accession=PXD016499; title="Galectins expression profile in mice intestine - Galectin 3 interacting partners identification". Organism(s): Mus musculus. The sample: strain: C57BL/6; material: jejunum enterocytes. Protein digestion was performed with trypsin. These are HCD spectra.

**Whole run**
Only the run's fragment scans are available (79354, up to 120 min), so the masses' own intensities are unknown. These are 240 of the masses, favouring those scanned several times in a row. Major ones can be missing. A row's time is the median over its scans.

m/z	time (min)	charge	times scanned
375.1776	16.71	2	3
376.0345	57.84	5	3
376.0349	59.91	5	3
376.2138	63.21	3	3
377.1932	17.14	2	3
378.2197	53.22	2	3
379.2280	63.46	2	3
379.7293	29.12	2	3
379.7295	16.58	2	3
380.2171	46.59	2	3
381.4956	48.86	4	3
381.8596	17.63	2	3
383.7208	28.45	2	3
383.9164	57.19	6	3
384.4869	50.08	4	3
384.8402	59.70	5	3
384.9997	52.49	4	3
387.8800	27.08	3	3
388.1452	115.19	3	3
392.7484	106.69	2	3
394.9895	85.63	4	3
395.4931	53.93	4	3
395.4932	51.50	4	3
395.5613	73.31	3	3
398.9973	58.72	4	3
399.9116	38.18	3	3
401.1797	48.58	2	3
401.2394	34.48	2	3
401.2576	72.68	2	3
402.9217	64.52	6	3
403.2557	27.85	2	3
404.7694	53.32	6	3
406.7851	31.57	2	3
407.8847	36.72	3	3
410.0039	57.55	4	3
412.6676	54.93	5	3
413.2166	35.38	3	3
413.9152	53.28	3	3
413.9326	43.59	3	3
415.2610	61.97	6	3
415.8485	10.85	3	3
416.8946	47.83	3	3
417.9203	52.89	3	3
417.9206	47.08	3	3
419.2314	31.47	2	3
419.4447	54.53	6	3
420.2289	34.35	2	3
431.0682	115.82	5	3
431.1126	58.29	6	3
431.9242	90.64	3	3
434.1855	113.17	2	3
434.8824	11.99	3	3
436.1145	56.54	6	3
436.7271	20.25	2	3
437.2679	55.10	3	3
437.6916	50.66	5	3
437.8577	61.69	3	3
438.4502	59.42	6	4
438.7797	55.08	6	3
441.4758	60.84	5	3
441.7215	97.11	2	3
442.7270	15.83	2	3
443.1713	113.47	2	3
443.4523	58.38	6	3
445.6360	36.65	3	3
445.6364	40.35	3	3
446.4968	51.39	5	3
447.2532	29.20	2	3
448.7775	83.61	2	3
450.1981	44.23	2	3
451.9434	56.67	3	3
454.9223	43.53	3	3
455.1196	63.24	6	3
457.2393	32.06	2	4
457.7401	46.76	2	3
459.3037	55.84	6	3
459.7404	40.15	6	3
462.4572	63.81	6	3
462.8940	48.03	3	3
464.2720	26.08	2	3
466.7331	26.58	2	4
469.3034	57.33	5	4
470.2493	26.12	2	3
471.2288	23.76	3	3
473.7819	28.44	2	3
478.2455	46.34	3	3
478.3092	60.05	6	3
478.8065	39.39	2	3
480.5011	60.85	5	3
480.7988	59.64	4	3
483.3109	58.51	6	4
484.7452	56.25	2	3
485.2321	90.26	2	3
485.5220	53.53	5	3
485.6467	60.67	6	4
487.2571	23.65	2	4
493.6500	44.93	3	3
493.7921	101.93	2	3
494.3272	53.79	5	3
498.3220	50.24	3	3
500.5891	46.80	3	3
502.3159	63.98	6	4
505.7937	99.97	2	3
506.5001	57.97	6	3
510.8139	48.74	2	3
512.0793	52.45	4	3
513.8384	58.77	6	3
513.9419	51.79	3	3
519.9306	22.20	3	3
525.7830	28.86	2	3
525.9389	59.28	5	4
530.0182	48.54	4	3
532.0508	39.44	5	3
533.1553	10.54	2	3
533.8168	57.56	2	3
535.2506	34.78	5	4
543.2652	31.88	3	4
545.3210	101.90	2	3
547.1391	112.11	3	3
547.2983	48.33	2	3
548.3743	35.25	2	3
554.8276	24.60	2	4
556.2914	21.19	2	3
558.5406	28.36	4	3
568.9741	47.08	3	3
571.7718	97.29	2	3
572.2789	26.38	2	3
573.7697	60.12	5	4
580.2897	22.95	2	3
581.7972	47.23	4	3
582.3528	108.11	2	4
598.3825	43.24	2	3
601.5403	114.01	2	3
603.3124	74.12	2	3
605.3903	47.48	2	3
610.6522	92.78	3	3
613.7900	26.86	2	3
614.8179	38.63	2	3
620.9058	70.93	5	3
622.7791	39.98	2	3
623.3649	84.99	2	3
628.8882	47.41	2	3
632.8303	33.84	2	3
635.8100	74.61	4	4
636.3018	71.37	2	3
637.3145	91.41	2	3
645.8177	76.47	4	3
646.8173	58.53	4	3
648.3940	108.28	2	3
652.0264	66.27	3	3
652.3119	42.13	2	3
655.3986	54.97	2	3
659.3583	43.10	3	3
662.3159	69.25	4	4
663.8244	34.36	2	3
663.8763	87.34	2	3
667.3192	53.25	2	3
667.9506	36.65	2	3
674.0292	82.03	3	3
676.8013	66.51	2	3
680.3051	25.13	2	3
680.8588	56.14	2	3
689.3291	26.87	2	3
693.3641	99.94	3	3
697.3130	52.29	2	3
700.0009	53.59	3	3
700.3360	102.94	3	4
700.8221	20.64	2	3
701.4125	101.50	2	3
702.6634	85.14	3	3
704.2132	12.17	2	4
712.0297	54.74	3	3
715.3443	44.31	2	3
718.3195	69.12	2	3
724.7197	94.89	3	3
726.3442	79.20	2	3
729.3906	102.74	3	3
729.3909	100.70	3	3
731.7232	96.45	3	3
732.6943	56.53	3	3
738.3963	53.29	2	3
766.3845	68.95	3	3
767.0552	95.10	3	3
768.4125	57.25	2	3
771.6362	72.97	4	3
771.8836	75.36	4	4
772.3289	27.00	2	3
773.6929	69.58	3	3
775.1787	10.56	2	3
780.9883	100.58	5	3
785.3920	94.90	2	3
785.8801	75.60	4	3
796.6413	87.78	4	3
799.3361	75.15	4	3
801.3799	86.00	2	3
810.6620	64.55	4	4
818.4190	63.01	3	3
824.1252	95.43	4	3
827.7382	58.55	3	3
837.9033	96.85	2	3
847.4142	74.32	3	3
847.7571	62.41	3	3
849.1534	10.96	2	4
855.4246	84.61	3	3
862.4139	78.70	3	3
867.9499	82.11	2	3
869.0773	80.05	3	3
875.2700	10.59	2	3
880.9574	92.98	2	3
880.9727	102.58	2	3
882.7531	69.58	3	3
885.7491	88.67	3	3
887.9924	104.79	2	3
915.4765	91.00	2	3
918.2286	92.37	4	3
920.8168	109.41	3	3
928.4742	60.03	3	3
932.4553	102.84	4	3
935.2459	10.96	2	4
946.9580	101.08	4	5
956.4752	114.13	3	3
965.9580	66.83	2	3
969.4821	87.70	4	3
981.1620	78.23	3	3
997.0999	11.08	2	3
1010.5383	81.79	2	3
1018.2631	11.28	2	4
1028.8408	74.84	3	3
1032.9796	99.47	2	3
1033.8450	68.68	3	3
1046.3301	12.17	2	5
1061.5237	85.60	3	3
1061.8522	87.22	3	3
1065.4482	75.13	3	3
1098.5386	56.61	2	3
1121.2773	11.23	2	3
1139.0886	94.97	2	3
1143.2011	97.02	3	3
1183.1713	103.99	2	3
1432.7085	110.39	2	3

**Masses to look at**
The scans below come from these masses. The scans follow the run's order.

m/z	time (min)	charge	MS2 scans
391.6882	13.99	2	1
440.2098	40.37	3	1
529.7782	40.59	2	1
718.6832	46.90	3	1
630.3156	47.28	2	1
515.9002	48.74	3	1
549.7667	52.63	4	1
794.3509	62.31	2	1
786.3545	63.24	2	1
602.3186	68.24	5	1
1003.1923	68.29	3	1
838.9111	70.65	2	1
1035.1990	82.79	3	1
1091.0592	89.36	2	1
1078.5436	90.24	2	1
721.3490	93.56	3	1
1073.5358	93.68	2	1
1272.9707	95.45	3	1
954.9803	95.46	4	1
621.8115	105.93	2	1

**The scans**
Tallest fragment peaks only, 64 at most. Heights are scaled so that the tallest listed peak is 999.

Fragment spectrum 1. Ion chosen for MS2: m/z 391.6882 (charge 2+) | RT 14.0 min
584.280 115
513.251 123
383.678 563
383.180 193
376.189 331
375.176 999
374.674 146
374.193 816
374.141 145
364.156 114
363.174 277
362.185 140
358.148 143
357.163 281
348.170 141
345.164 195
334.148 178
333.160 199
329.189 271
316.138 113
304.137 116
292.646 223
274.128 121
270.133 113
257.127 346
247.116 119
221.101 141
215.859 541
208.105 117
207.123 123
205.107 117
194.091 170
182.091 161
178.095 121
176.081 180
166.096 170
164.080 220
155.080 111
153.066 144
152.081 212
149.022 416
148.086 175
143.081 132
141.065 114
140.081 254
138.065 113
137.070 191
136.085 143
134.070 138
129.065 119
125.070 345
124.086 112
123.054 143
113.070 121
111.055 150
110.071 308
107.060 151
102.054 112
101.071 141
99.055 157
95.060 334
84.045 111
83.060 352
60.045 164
Fragment ions:
m/z 376.19: y3 +NDK
m/z 155.08: b2-H2O
m/z 383.18: p-NH3++
Possible sequences:
#1 TAYANDK, probability 60%

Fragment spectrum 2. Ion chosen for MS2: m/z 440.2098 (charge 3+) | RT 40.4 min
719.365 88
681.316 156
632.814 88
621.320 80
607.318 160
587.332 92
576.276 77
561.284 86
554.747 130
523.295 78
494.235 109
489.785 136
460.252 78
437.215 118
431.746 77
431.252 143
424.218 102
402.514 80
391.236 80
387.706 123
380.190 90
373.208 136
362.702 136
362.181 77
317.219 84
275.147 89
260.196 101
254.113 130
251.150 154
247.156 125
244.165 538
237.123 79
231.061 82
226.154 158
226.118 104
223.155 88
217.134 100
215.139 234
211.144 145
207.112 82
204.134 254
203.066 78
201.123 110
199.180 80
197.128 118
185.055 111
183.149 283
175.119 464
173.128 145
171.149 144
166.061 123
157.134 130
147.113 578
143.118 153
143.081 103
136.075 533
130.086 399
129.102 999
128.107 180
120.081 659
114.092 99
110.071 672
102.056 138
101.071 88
Fragment ions: no assignments
Possible sequences: no reliable match

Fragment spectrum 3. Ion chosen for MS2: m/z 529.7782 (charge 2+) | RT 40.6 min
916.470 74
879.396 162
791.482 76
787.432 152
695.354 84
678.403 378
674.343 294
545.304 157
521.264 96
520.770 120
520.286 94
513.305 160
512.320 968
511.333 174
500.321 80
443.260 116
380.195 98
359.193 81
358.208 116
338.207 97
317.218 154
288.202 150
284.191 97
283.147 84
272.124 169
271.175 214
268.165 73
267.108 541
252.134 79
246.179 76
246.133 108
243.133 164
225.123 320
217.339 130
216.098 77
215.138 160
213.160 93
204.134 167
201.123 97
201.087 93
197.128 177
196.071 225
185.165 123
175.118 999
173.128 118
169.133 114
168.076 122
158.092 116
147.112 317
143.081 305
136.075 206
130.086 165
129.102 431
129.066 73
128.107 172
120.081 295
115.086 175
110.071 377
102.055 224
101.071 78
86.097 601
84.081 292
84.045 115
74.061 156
Fragment ions:
m/z 175.12: y1 +R
m/z 545.30: y4 +ELQ
m/z 674.34: y5 +E
m/z 787.43: y6 +I
m/z 916.47: y7 +E
m/z 143.08: b2 +AA
m/z 272.12: b3 +E
m/z 158.09: y1-NH3
m/z 115.09: a2
m/z 520.77: p-H2O++
m/z 521.26: p-NH3++
m/z 84.05: imm E-H2O
m/z 86.10: imm L/I
m/z 101.07: imm Q
m/z 102.06: imm E
Possible sequences:
#1 AAEIEELQR, probability 98%

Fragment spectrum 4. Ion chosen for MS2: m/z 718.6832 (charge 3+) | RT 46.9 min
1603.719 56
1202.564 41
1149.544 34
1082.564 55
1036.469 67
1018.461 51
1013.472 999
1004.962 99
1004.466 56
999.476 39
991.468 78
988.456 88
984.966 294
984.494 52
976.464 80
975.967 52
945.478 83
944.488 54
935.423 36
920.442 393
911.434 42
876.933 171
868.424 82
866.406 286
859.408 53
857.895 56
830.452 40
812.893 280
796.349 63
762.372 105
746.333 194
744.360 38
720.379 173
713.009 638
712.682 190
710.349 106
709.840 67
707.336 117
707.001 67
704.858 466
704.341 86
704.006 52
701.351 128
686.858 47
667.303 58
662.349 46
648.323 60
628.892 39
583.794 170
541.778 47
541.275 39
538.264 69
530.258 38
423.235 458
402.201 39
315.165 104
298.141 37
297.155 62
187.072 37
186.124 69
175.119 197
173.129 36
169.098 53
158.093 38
Fragment ions:
m/z 175.12: y1 +R
m/z 423.24: y3 +FT
m/z 538.26: y4 +D
m/z 667.30: y5 +E
m/z 796.35: y6 +E
m/z 583.79: y9++ +ITR
m/z 648.32: y10++ +E
m/z 704.86: y11++ +I
m/z 762.37: y12++ +D
m/z 812.89: y13++ +T
m/z 876.93: y14++ +Q
m/z 920.44: y15++ +S
m/z 984.97: y16++ +E
m/z 1013.47: y17++ +G
m/z 186.12: b2 +KG
m/z 315.17: b3 +E
m/z 402.20: b4 +S
m/z 530.26: b5 +Q
m/z 746.33: b7 +TD
m/z 859.41: b8 +I
m/z 988.46: b9 +E
m/z 866.41: b15++
m/z 158.09: y1-NH3
m/z 935.42: y7-NH3
m/z 1036.47: y8-NH3
m/z 1149.54: y9-NH3
m/z 911.43: y15-H2O++
m/z 975.97: y16-H2O++
m/z 1004.47: y17-H2O++
m/z 1004.96: y17-NH3++
m/z 169.10: b2-NH3
m/z 297.16: b3-H2O
m/z 298.14: b3-NH3
m/z 857.90: b15-NH3++
m/z 712.68: p-H2O+++
m/z 713.01: p-NH3+++
m/z 187.07: internal-GE
m/z 976.46: y16-H2O++ isotope
Possible sequences:
#1 KGESQTDIEITREEDFTR, probability 99%

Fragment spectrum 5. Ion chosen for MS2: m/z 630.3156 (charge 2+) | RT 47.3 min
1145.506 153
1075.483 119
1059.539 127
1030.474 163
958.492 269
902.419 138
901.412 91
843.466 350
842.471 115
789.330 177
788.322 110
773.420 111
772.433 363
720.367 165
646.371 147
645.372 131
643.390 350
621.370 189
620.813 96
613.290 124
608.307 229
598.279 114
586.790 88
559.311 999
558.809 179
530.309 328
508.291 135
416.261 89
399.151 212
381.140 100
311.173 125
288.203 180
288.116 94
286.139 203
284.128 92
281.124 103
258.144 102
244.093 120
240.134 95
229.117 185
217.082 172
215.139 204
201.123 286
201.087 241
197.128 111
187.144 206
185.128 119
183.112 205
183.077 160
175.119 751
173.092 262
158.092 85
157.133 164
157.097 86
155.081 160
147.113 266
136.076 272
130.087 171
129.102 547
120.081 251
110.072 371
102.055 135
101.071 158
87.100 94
Fragment ions:
m/z 175.12: y1 +R
m/z 288.20: y2 +L
m/z 416.26: y3 +Q
m/z 530.31: y4 +N
m/z 643.39: y5 +L
m/z 772.43: y6 +E
m/z 843.47: y7 +A
m/z 958.49: y8 +D
m/z 1059.54: y9 +T
m/z 201.09: b2 +EA
m/z 158.09: y1-NH3
m/z 183.08: b2-H2O
m/z 284.13: b3-H2O
m/z 399.15: b4-H2O
m/z 102.06: a1
m/z 173.09: a2
m/z 288.12: internal-ATD
m/z 101.07: imm Q
Possible sequences:
#1 EATDAELNQLR, probability 99%

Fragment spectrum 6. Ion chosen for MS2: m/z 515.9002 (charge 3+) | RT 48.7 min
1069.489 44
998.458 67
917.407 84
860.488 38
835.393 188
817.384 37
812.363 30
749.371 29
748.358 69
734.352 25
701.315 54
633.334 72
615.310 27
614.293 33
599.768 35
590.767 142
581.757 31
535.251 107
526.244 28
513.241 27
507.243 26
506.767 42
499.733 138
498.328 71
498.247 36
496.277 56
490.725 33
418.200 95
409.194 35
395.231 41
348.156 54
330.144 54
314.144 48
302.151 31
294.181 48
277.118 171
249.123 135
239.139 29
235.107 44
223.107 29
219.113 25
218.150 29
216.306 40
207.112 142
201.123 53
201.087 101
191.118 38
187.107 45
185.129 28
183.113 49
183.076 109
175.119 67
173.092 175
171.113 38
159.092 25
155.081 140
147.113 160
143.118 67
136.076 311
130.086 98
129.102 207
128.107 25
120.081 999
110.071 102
Fragment ions:
m/z 147.11: y1 +K
m/z 294.18: y2 +F
m/z 395.23: y3 +T
m/z 496.28: y4 +T
m/z 633.33: y5 +H
m/z 748.36: y6 +D
m/z 835.39: y7 +S
m/z 418.20: y7++
m/z 998.46: y8 +Y
m/z 499.73: y8++
m/z 1069.49: y9 +A
m/z 535.25: y9++
m/z 599.77: y10++ +E
m/z 201.09: b2 +EA
m/z 348.16: b3 +F
m/z 129.10: y1-H2O
m/z 130.09: y1-NH3
m/z 817.38: y7-H2O
m/z 409.19: y7-H2O++
m/z 490.73: y8-H2O++
m/z 526.24: y9-H2O++
m/z 590.77: y10-H2O++
m/z 183.08: b2-H2O
m/z 330.14: b3-H2O
m/z 173.09: a2
m/z 191.12: internal-AF-CO
m/z 207.11: internal-AY-CO
m/z 219.11: internal-AF
m/z 235.11: internal-AY
m/z 249.12: internal-TF
m/z 277.12: internal-FE
m/z 110.07: imm H
m/z 120.08: imm F
m/z 136.08: imm Y
Possible sequences:
#1 EAFEAYSDHTTFK, probability 99%

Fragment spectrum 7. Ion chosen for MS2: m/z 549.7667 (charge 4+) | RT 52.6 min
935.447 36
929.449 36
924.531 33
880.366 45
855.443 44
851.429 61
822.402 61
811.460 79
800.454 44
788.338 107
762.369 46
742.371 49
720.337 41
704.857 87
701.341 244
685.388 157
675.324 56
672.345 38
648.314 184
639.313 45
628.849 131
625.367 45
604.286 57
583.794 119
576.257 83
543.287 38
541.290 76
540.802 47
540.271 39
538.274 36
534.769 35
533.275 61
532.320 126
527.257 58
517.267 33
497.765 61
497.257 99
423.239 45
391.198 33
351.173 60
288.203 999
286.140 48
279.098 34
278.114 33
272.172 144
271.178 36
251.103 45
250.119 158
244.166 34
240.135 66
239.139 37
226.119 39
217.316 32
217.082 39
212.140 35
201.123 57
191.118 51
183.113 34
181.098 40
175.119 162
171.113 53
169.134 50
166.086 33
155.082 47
Fragment ions:
m/z 175.12: y1 +R
m/z 423.24: y3 +FT
m/z 527.26: y8++
m/z 583.79: y9++ +I
m/z 648.31: y10++ +E
m/z 704.86: y11++ +I
m/z 762.37: y12++ +D
m/z 171.11: b1 +[Acetyl]-K
m/z 788.34: b7
m/z 639.31: y10-H2O++
Possible sequences:
#1 [Acetyl]-KGESQTDIEITREEDFTR, probability 35%

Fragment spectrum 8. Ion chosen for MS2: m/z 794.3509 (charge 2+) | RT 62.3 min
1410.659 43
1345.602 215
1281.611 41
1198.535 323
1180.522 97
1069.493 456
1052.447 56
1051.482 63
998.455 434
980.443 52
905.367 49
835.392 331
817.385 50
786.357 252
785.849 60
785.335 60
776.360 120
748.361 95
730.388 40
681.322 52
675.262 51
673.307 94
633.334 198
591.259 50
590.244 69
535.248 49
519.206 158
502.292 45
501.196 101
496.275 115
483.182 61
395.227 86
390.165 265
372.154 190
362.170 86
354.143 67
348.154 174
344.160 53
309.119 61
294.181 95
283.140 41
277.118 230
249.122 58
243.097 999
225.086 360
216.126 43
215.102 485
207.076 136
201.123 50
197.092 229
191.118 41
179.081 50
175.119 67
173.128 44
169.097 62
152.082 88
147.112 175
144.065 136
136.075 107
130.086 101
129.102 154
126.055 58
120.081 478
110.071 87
Against scan 6, this peptide measures about 42.01 Da heavier. Shared peaks include that scan's y3, y4, y5, y6, y7, y8, y9 and y9++. Moved by the same mass: that scan's b2 to 243.10, b3 to 390.17.
Fragment ions:
m/z 147.11: y1 +K
m/z 294.18: y2 +F
m/z 395.23: y3 +T
m/z 496.28: y4 +T
m/z 633.33: y5 +H
m/z 748.36: y6 +D
m/z 835.39: y7 +S
m/z 998.46: y8 +Y
m/z 1069.49: y9 +A
m/z 535.25: y9++
m/z 1198.54: y10 +E
m/z 1345.60: y11 +F
m/z 673.31: y11++
m/z 243.10: b2 +[Acetyl]-EA
m/z 390.17: b3 +F
m/z 519.21: b4 +E
m/z 590.24: b5 +A
m/z 129.10: y1-H2O
m/z 130.09: y1-NH3
m/z 817.39: y7-H2O
m/z 980.44: y8-H2O
m/z 1051.48: y9-H2O
m/z 1180.52: y10-H2O
m/z 591.26: y10-NH3++
m/z 225.09: b2-H2O
m/z 372.15: b3-H2O
m/z 501.20: b4-H2O
m/z 144.07: a1
m/z 215.10: a2
m/z 362.17: a3
m/z 249.12: internal-TF
m/z 277.12: internal-FE
m/z 348.15: internal-AFE
m/z 110.07: imm H
m/z 120.08: imm F
m/z 136.08: imm Y
Possible sequences:
#1 [Acetyl]-EAFEAYSDHTTFK, probability 75%

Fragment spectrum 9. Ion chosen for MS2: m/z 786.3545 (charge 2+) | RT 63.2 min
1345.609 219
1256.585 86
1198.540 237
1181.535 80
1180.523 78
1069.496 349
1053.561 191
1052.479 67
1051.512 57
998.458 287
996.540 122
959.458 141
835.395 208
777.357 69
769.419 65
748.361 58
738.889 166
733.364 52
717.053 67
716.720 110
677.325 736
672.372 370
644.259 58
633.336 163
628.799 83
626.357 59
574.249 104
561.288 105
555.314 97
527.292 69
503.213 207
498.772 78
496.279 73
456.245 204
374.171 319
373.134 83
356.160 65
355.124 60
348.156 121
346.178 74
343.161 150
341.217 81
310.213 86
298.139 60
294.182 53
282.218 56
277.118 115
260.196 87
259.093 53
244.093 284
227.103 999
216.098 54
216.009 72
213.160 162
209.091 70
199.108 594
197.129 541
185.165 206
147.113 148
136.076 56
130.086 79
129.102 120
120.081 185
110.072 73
Against scan 6, this peptide measures about 26.02 Da heavier. Recurring here: scan 6's y1, y2, y4, y5, y6, y7, y8 and y9. Moved by the same mass: scan 6's b2 to 227.10, b3 to 374.17.
Fragment ions:
m/z 147.11: y1 +K
m/z 294.18: y2 +F
m/z 496.28: y4 +TT
m/z 633.34: y5 +H
m/z 748.36: y6 +D
m/z 835.40: y7 +S
m/z 998.46: y8 +Y
m/z 1069.50: y9 +A
m/z 1198.54: y10 +E
m/z 1345.61: y11 +F
m/z 227.10: b2 +[Delta:H(2)C(2)]-EA
m/z 374.17: b3 +F
m/z 503.21: b4 +E
m/z 574.25: b5 +A
m/z 129.10: y1-H2O
m/z 130.09: y1-NH3
m/z 1180.52: y10-H2O
m/z 209.09: b2-H2O
m/z 356.16: b3-H2O
m/z 199.11: a2
m/z 346.18: a3
m/z 777.36: p-H2O++
m/z 277.12: internal-FE
m/z 348.16: internal-AFE
m/z 110.07: imm H
m/z 120.08: imm F
m/z 136.08: imm Y
m/z 1181.54: y10-H2O isotope
Possible sequences:
#1 [Delta:H(2)C(2)]-EAFEAYSDHTTFK, probability 85%

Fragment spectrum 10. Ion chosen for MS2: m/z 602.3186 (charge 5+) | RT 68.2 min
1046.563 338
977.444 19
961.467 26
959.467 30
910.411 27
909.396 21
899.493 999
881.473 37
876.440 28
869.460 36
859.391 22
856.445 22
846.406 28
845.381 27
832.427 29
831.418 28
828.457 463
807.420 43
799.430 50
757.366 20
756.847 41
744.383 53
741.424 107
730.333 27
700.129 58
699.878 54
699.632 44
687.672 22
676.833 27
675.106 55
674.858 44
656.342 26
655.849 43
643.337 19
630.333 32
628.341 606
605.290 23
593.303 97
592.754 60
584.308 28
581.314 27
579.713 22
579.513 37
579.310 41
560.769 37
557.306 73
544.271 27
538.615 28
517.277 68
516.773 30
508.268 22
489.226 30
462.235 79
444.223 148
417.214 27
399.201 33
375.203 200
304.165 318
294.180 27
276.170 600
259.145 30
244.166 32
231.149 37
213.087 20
Fragment ions:
m/z 544.27: y6
m/z 643.34: y7 +V
m/z 799.43: y9 +GV
m/z 517.28: y11++ +PH
m/z 630.33: y13++ +PE
m/z 807.42: y16++ +PKE
m/z 538.62: y16+++
m/z 687.67: y20+++
m/z 579.31: y28^5
m/z 213.09: b2 +DP
m/z 508.27: y11-H2O++
m/z 579.51: y28^5 isotope
m/z 579.71: y28^5 2nd isotope
Possible sequences:
#1 DPVLRPGVLGNFEPKEPEPHGVVGGPGEK, probability 90%

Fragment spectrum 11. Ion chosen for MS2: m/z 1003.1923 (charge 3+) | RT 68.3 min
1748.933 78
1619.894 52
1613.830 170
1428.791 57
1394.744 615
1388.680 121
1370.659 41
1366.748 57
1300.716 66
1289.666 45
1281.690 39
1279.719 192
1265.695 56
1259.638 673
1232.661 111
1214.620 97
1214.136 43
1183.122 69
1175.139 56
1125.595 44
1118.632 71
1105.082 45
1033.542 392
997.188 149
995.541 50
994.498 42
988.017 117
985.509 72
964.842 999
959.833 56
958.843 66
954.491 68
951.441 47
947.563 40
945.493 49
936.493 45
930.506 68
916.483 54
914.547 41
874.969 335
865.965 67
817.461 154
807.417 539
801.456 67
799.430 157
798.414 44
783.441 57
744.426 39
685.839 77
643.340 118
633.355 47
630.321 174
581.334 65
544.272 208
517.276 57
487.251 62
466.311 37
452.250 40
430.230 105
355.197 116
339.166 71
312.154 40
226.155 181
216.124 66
The same neutral mass as scan 10, in a different charge state and at about the same time. Shared peaks include scan 10's y6, y7, y9, y11++, y13++ and y16++.
Fragment ions:
m/z 430.23: y4
m/z 487.25: y5 +G
m/z 544.27: y6 +G
m/z 643.34: y7 +V
m/z 799.43: y9 +GV
m/z 936.49: y10 +H
m/z 1033.54: y11 +P
m/z 517.28: y11++
m/z 1259.64: y13 +PE
m/z 630.32: y13++
m/z 1388.68: y14 +E
m/z 1613.83: y16 +PK
m/z 807.42: y16++
m/z 312.15: b3 +DPV
m/z 581.33: b5 +LR
m/z 947.56: b9
m/z 1118.63: b11 +GN
m/z 1265.70: b12 +F
m/z 633.36: b12++
m/z 1394.74: b13 +E
m/z 1619.89: b15 +PK
m/z 1748.93: b16 +E
m/z 874.97: b16++
m/z 988.02: b18++ +PE
m/z 1105.08: b20++ +PH
m/z 1183.12: b22++ +GV
m/z 1232.66: b23++ +V
m/z 1289.67: b25++ +GG
m/z 1370.66: y14-H2O
m/z 685.84: y14-H2O++
m/z 798.41: y16-H2O++
m/z 817.46: b8-NH3
m/z 865.97: b16-H2O++
m/z 1366.75: a13
m/z 997.19: p-H2O+++
m/z 226.16: internal-PK
m/z 355.20: internal-EPK
m/z 452.25: internal-PKEP
m/z 466.31: internal-PVLR
Possible sequences:
#1 DPVLRPGVLGNFEPKEPEPHGVVGGPGEK, probability 99%

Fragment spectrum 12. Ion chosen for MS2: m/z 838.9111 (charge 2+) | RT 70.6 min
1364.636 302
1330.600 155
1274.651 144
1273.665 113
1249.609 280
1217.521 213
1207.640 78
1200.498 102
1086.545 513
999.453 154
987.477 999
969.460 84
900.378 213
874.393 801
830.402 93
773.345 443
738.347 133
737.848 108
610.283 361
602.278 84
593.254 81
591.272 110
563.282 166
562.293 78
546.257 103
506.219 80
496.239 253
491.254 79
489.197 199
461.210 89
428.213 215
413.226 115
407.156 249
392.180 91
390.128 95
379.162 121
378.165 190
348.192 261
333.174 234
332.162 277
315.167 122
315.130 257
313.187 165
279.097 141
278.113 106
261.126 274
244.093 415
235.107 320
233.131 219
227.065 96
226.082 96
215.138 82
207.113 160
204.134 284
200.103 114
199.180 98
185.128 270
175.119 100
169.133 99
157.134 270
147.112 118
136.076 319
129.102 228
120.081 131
Fragment ions:
m/z 147.11: y1 +K
m/z 204.13: y2 +G
m/z 333.17: y3 +E
m/z 496.24: y4 +Y
m/z 610.28: y5 +N
m/z 773.35: y6 +Y
m/z 874.39: y7 +T
m/z 987.48: y8 +L
m/z 1086.55: y9 +V
m/z 1249.61: y10 +Y
m/z 1364.64: y11 +D
m/z 185.13: b2 +LA
m/z 313.19: b3 +Q
m/z 428.21: b4 +D
m/z 591.27: b5 +Y
m/z 129.10: y1-H2O
m/z 315.17: y3-H2O
m/z 593.25: y5-NH3
m/z 969.46: y8-H2O
m/z 737.85: y12-H2O++
m/z 157.13: a2
m/z 563.28: a5
m/z 830.40: p-NH3++
m/z 200.10: internal-AQ
m/z 215.14: internal-LT
m/z 244.09: internal-QD
m/z 278.11: internal-YN
m/z 279.10: internal-DY
m/z 315.13: internal-AQD
m/z 378.17: internal-DYV
m/z 379.16: internal-TYN
m/z 407.16: internal-QDY
m/z 136.08: imm Y
m/z 738.35: y12-H2O++ isotope
Possible sequences:
#1 LAQDYVLTYNYEGK, probability 99%

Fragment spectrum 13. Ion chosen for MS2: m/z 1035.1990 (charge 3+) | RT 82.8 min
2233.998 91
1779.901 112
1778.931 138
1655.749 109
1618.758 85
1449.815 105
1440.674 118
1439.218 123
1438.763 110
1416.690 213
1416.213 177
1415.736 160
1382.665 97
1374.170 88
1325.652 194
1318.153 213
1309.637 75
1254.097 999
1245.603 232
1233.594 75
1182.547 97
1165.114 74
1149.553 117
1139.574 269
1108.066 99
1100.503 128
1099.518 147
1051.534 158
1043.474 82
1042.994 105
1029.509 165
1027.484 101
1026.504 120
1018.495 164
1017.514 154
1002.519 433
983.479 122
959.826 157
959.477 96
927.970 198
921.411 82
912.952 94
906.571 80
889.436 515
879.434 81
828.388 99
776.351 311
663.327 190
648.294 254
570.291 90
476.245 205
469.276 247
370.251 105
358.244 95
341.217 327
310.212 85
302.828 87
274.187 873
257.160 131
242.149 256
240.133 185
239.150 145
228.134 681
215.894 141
Fragment ions:
m/z 274.19: y2 +VR
m/z 476.25: y4 +SD
m/z 648.29: y6 +GD
m/z 776.35: y7 +Q
m/z 889.44: y8 +L
m/z 1002.52: y9 +L
m/z 1139.57: y10 +H
m/z 570.29: y10++
m/z 1325.65: y11 +W
m/z 663.33: y11++
m/z 1440.67: y12 +D
m/z 828.39: y14++ +NT
m/z 921.41: y16++ +AD
m/z 1099.52: y19++ +LNE
m/z 1254.10: y22++ +PLV
m/z 1318.15: y23++ +K
m/z 228.13: b2 +VQ
m/z 341.22: b3 +L
m/z 469.28: b4 +Q
m/z 906.57: b8
m/z 1778.93: b16
m/z 1051.53: b18++ +WH
m/z 1108.07: b19++ +L
m/z 257.16: y2-NH3
m/z 1245.60: y22-NH3++
m/z 1309.64: y23-NH3++
m/z 1029.51: p-NH3+++
m/z 242.15: internal-QL
m/z 310.21: internal-PLV
Possible sequences:
#1 VQLQKPLVLNEADNTDWHLLQGDSDVR, probability 99%

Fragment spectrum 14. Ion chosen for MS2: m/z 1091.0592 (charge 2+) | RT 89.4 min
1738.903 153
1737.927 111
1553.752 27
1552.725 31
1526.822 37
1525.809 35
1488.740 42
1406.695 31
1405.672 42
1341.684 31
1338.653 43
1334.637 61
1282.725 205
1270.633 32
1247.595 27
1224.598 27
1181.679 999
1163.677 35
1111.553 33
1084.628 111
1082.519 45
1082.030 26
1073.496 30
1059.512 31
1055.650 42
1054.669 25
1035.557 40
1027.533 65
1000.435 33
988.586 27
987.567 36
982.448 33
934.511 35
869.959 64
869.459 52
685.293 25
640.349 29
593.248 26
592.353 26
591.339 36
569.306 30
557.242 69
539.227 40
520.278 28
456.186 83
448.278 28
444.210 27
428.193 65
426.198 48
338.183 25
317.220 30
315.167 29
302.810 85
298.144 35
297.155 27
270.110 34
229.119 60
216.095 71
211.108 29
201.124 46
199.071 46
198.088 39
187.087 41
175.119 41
Fragment ions:
m/z 448.28: y4
m/z 987.57: y9
m/z 1084.63: y10 +P
m/z 1181.68: y11 +P
m/z 591.34: y11++
m/z 1282.73: y12 +T
m/z 1737.93: y15 +PD[Carbamidomethyl]W
m/z 869.46: y15++
m/z 229.12: b2 +EV
m/z 444.21: b4 +SQ
m/z 1000.44: b8
m/z 1163.68: y11-H2O
m/z 211.11: b2-H2O
m/z 298.14: b3-H2O
m/z 426.20: b4-H2O
m/z 201.12: a2
m/z 270.11: internal-PD[Carbamidomethyl]
m/z 297.16: internal-VSQ-H2O
m/z 315.17: internal-VSQ
m/z 456.19: internal-PD[Carbamidomethyl]W
m/z 520.28: internal-PPPEV
m/z 869.96: y15++ isotope
Possible sequences:
#1 EVSQPD[Carbamidomethyl]WTPPPEVTLSLTK, probability 35%

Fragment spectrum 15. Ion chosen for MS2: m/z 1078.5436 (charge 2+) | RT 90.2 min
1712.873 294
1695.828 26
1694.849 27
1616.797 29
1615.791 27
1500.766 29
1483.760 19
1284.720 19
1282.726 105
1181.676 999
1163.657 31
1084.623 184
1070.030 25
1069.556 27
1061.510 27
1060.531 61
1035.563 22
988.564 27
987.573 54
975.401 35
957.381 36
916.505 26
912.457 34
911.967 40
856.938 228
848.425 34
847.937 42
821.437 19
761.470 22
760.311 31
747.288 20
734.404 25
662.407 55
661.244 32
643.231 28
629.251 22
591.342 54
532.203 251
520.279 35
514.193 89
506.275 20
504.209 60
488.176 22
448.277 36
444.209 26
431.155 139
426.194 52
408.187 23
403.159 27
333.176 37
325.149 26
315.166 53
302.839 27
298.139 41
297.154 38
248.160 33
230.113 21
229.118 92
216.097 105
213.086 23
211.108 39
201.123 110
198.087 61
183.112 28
Fragment ions:
m/z 248.16: y2 +TK
m/z 448.28: y4 +SL
m/z 662.41: y6 +TL
m/z 761.47: y7 +V
m/z 987.57: y9 +PE
m/z 1084.62: y10 +P
m/z 1181.68: y11 +P
m/z 591.34: y11++
m/z 1282.73: y12 +T
m/z 1712.87: y15 +PDW[Dioxidation]
m/z 856.94: y15++
m/z 229.12: b2 +EV
m/z 444.21: b4 +SQ
m/z 975.40: b8
m/z 1163.66: y11-H2O
m/z 1483.76: y13-NH3
m/z 1694.85: y15-H2O
m/z 1695.83: y15-NH3
m/z 847.94: y15-H2O++
m/z 848.43: y15-NH3++
m/z 911.97: y16-H2O++
m/z 912.46: y16-NH3++
m/z 211.11: b2-H2O
m/z 298.14: b3-H2O
m/z 426.19: b4-H2O
m/z 201.12: a2
m/z 1070.03: p-NH3++
m/z 198.09: internal-SQ-H2O
m/z 213.09: internal-PD
m/z 216.10: internal-SQ
m/z 297.15: internal-VSQ-H2O
m/z 315.17: internal-VSQ
m/z 431.16: internal-PDW[Dioxidation]
m/z 520.28: internal-PPPEV
m/z 532.20: internal-PDW[Dioxidation]T
m/z 629.25: internal-PDW[Dioxidation]TP
Possible sequences:
#1 EVSQPDW[Dioxidation]TPPPEVTLSLTK, probability 90%

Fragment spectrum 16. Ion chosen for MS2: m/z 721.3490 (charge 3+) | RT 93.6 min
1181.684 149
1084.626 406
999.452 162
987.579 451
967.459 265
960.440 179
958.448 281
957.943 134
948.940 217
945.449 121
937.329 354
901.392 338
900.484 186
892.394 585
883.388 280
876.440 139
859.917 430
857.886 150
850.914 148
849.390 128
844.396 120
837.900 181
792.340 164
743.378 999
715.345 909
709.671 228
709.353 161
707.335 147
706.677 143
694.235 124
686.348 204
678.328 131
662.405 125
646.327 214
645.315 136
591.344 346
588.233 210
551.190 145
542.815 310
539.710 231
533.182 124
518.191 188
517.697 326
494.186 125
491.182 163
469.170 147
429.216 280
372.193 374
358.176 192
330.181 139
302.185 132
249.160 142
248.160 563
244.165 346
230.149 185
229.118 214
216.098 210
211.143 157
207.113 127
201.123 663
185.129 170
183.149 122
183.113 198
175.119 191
Fragment ions:
m/z 248.16: y2 +TK
m/z 662.41: y6
m/z 987.58: y9 +PEV
m/z 1084.63: y10 +P
m/z 542.82: y10++
m/z 1181.68: y11 +P
m/z 591.34: y11++
m/z 859.92: y15++
m/z 967.46: y17++ +SQ
m/z 645.32: y17+++
m/z 229.12: b2 +EV
m/z 694.24: b6
m/z 230.15: y2-H2O
m/z 850.91: y15-H2O++
m/z 958.45: y17-H2O++
m/z 201.12: a2
m/z 715.35: p-H2O+++
Possible sequences:
#1 EVSQPDWTPPPEVTLSLTK + a calcium ion in place of two protons (+37.947 Da) (site open), probability 40%

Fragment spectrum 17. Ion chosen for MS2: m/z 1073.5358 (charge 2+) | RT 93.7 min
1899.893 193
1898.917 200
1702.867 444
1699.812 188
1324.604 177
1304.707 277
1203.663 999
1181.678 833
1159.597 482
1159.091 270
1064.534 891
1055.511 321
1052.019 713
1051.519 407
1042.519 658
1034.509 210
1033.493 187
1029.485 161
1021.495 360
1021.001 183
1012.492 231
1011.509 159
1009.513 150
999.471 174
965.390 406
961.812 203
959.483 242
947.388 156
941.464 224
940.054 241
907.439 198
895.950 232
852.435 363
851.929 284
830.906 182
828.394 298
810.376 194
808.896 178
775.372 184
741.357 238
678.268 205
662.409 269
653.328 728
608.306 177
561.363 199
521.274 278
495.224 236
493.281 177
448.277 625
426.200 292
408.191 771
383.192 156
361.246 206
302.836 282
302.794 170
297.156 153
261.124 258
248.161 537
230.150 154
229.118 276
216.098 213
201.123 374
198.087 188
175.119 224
Compared with scan 15, this peptide measures about 10.02 Da lighter. Recurring here: scan 15's b2, y2, y4 and y6. Shifted by that mass: that scan's y15 to 1702.87.
Fragment ions:
m/z 248.16: y2 +TK
m/z 361.25: y3 +L
m/z 448.28: y4 +S
m/z 561.36: y5 +L
m/z 662.41: y6 +T
m/z 1203.66: y11
m/z 1304.71: y12 +T
m/z 1702.87: y15 +PDW
m/z 959.48: y17++ +SQ
m/z 229.12: b2 +EV
m/z 1898.92: b17
m/z 230.15: y2-H2O
m/z 426.20: b4-H2O
m/z 201.12: a2
m/z 1064.53: p-H2O++
Possible sequences:
#1 EVSQPDWTPPPEVTLSLTK plus a sodium ion in place of a proton (+21.982 Da), site not determined, probability 90%

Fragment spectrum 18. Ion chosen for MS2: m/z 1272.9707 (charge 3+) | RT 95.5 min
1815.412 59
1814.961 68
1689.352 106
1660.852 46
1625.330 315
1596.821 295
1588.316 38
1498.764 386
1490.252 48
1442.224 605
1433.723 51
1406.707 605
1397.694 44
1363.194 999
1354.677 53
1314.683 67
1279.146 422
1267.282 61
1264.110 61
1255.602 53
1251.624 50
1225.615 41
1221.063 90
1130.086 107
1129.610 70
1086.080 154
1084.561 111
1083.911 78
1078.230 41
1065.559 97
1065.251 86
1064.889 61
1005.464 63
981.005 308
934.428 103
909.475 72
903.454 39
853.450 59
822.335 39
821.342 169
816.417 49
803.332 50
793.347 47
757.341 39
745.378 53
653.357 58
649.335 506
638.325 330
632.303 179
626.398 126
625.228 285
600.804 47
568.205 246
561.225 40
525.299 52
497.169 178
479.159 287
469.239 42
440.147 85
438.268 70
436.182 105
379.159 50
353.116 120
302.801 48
Fragment ions:
m/z 638.33: y6
m/z 600.80: y11++
m/z 649.34: y12++ +P
m/z 981.01: y18++
m/z 1086.08: y20++ +PI
m/z 1129.61: y21++ +S
m/z 1279.15: y24++ +PTT
m/z 1314.68: y25++ +A
m/z 1363.19: y26++ +P
m/z 1406.71: y27++ +S
m/z 1442.22: y28++ +A
m/z 1498.76: y29++ +L
m/z 1596.82: y31++ +PV
m/z 1625.33: y32++ +G
m/z 1660.85: y33++ +A
m/z 1689.35: y34++ +G
m/z 353.12: b2 +[Acetyl]-M[Oxidation]Y
m/z 440.15: b3 +S
m/z 497.17: b4 +G
m/z 568.21: b5 +A
m/z 625.23: b6 +G
m/z 821.34: b8 +PV
m/z 934.43: b9 +L
m/z 1005.46: b10 +A
m/z 1354.68: y26-NH3++
m/z 1433.72: y28-NH3++
m/z 1490.25: y29-NH3++
m/z 1588.32: y31-NH3++
m/z 479.16: b4-H2O
m/z 561.23: b6-CH4SO
m/z 757.34: b8-CH4SO
m/z 803.33: b8-H2O
m/z 1251.62: b25-H2O++
m/z 1397.69: b28-NH3++
m/z 793.35: a8
m/z 1267.28: p-NH3+++
m/z 379.16: internal-YSGA
Possible sequences:
#1 [Acetyl]-M[Oxidation]YSGAGPVLASPAPTTSPIPGYAFKPPPRPDFGTTGR, probability 90%

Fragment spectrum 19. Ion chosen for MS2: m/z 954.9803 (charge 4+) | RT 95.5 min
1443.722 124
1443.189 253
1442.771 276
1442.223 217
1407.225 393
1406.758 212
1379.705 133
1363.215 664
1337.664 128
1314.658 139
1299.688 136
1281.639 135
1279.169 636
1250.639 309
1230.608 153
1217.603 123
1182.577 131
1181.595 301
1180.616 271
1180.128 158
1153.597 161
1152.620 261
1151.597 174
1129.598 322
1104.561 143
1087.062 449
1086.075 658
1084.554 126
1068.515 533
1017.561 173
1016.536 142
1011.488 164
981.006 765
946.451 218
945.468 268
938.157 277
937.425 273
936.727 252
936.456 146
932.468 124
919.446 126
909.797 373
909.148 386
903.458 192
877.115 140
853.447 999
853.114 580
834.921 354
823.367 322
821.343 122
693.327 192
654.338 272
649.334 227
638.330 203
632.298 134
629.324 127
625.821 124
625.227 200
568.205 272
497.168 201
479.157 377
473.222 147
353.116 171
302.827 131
The same neutral mass as scan 18, in a different charge state and at about the same time. Shared peaks include scan 18's y12++, y18++, y20++, y21++, y24++, y25++, y26++ and y28++.
Fragment ions:
m/z 638.33: y6
m/z 649.33: y12++
m/z 932.47: y17++
m/z 981.01: y18++ +P
m/z 654.34: y18+++
m/z 1086.08: y20++ +PI
m/z 1129.60: y21++ +S
m/z 1180.13: y22++ +T
m/z 1279.17: y24++ +PT
m/z 853.11: y24+++
m/z 1314.66: y25++ +A
m/z 1363.22: y26++ +P
m/z 909.15: y26+++
m/z 938.16: y27+++ +S
m/z 1442.22: y28++ +A
m/z 353.12: b2 +[Acetyl]-M[Oxidation]Y
m/z 497.17: b4 +SG
m/z 568.21: b5 +A
m/z 625.23: b6 +G
m/z 821.34: b8 +PV
m/z 479.16: b4-H2O
m/z 853.45: y24+++ isotope
Possible sequences:
#1 [Acetyl]-M[Oxidation]YSGAGPVLASPAPTTSPIPGYAFKPPPRPDFGTTGR, probability 90%

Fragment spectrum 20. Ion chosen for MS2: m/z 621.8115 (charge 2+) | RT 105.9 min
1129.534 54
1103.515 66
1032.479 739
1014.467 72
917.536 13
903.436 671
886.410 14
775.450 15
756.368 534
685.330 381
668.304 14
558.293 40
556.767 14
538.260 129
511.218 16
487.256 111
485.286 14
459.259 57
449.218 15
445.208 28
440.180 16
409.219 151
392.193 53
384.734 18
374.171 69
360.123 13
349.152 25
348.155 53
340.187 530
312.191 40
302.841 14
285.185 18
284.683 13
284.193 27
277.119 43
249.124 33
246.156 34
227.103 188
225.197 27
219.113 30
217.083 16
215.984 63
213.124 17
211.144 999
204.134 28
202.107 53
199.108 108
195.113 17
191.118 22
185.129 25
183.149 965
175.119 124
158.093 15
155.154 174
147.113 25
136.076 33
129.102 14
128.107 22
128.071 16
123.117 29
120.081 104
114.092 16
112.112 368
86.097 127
Fragment ions:
m/z 175.12: y1 +R
m/z 246.16: y2 +A
m/z 409.22: y3 +Y
m/z 538.26: y4 +E
m/z 685.33: y5 +F
m/z 756.37: y6 +A
m/z 903.44: y7 +F
m/z 1032.48: y8 +E
m/z 1103.52: y9 +A
m/z 211.14: b2 +[Delta:H(2)C(2)]-IA
m/z 340.19: b3 +E
m/z 487.26: b4 +F
m/z 558.29: b5 +A
m/z 158.09: y1-NH3
m/z 392.19: y3-NH3
m/z 668.30: y5-NH3
m/z 886.41: y7-NH3
m/z 1014.47: y8-H2O
m/z 112.11: a1
m/z 183.15: a2
m/z 312.19: a3
m/z 459.26: a4
m/z 191.12: internal-FA-CO
m/z 219.11: internal-FA
m/z 249.12: internal-EF-CO
m/z 277.12: internal-EF
m/z 348.16: internal-AEF
m/z 440.18: internal-FEY
m/z 511.22: internal-AFEY
m/z 86.10: imm L/I
m/z 120.08: imm F
m/z 136.08: imm Y
Possible sequences:
#1 [Delta:H(2)C(2)]-IAEFAFEYAR, probability 85%

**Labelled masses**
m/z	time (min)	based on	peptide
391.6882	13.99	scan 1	TAYANDK (uncertain)
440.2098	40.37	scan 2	unassigned
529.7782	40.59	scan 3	AAEIEELQR
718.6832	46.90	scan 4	KGESQTDIEITREEDFTR
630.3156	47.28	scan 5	EATDAELNQLR
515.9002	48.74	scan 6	EAFEAYSDHTTFK
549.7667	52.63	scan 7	[Acetyl]-KGESQTDIEITREEDFTR (only a guess)
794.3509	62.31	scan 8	[Acetyl]-EAFEAYSDHTTFK (uncertain)
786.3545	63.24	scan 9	[Delta:H(2)C(2)]-EAFEAYSDHTTFK
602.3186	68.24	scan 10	DPVLRPGVLGNFEPKEPEPHGVVGGPGEK
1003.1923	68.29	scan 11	DPVLRPGVLGNFEPKEPEPHGVVGGPGEK
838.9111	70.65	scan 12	LAQDYVLTYNYEGK
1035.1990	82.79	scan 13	VQLQKPLVLNEADNTDWHLLQGDSDVR
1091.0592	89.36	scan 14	EVSQPD[Carbamidomethyl]WTPPPEVTLSLTK (only a guess)
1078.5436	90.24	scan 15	EVSQPDW[Dioxidation]TPPPEVTLSLTK
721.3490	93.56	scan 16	EVSQPDWTPPPEVTLSLTK and a calcium ion in place of two protons (+37.947 Da), position not fixed by the fragments (only a guess)
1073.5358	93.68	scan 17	EVSQPDWTPPPEVTLSLTK + a sodium ion in place of a proton (+21.982 Da) (site open)
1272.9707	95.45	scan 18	[Acetyl]-M[Oxidation]YSGAGPVLASPAPTTSPIPGYAFKPPPRPDFGTTGR
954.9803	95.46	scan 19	[Acetyl]-M[Oxidation]YSGAGPVLASPAPTTSPIPGYAFKPPPRPDFGTTGR
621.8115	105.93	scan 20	[Delta:H(2)C(2)]-IAEFAFEYAR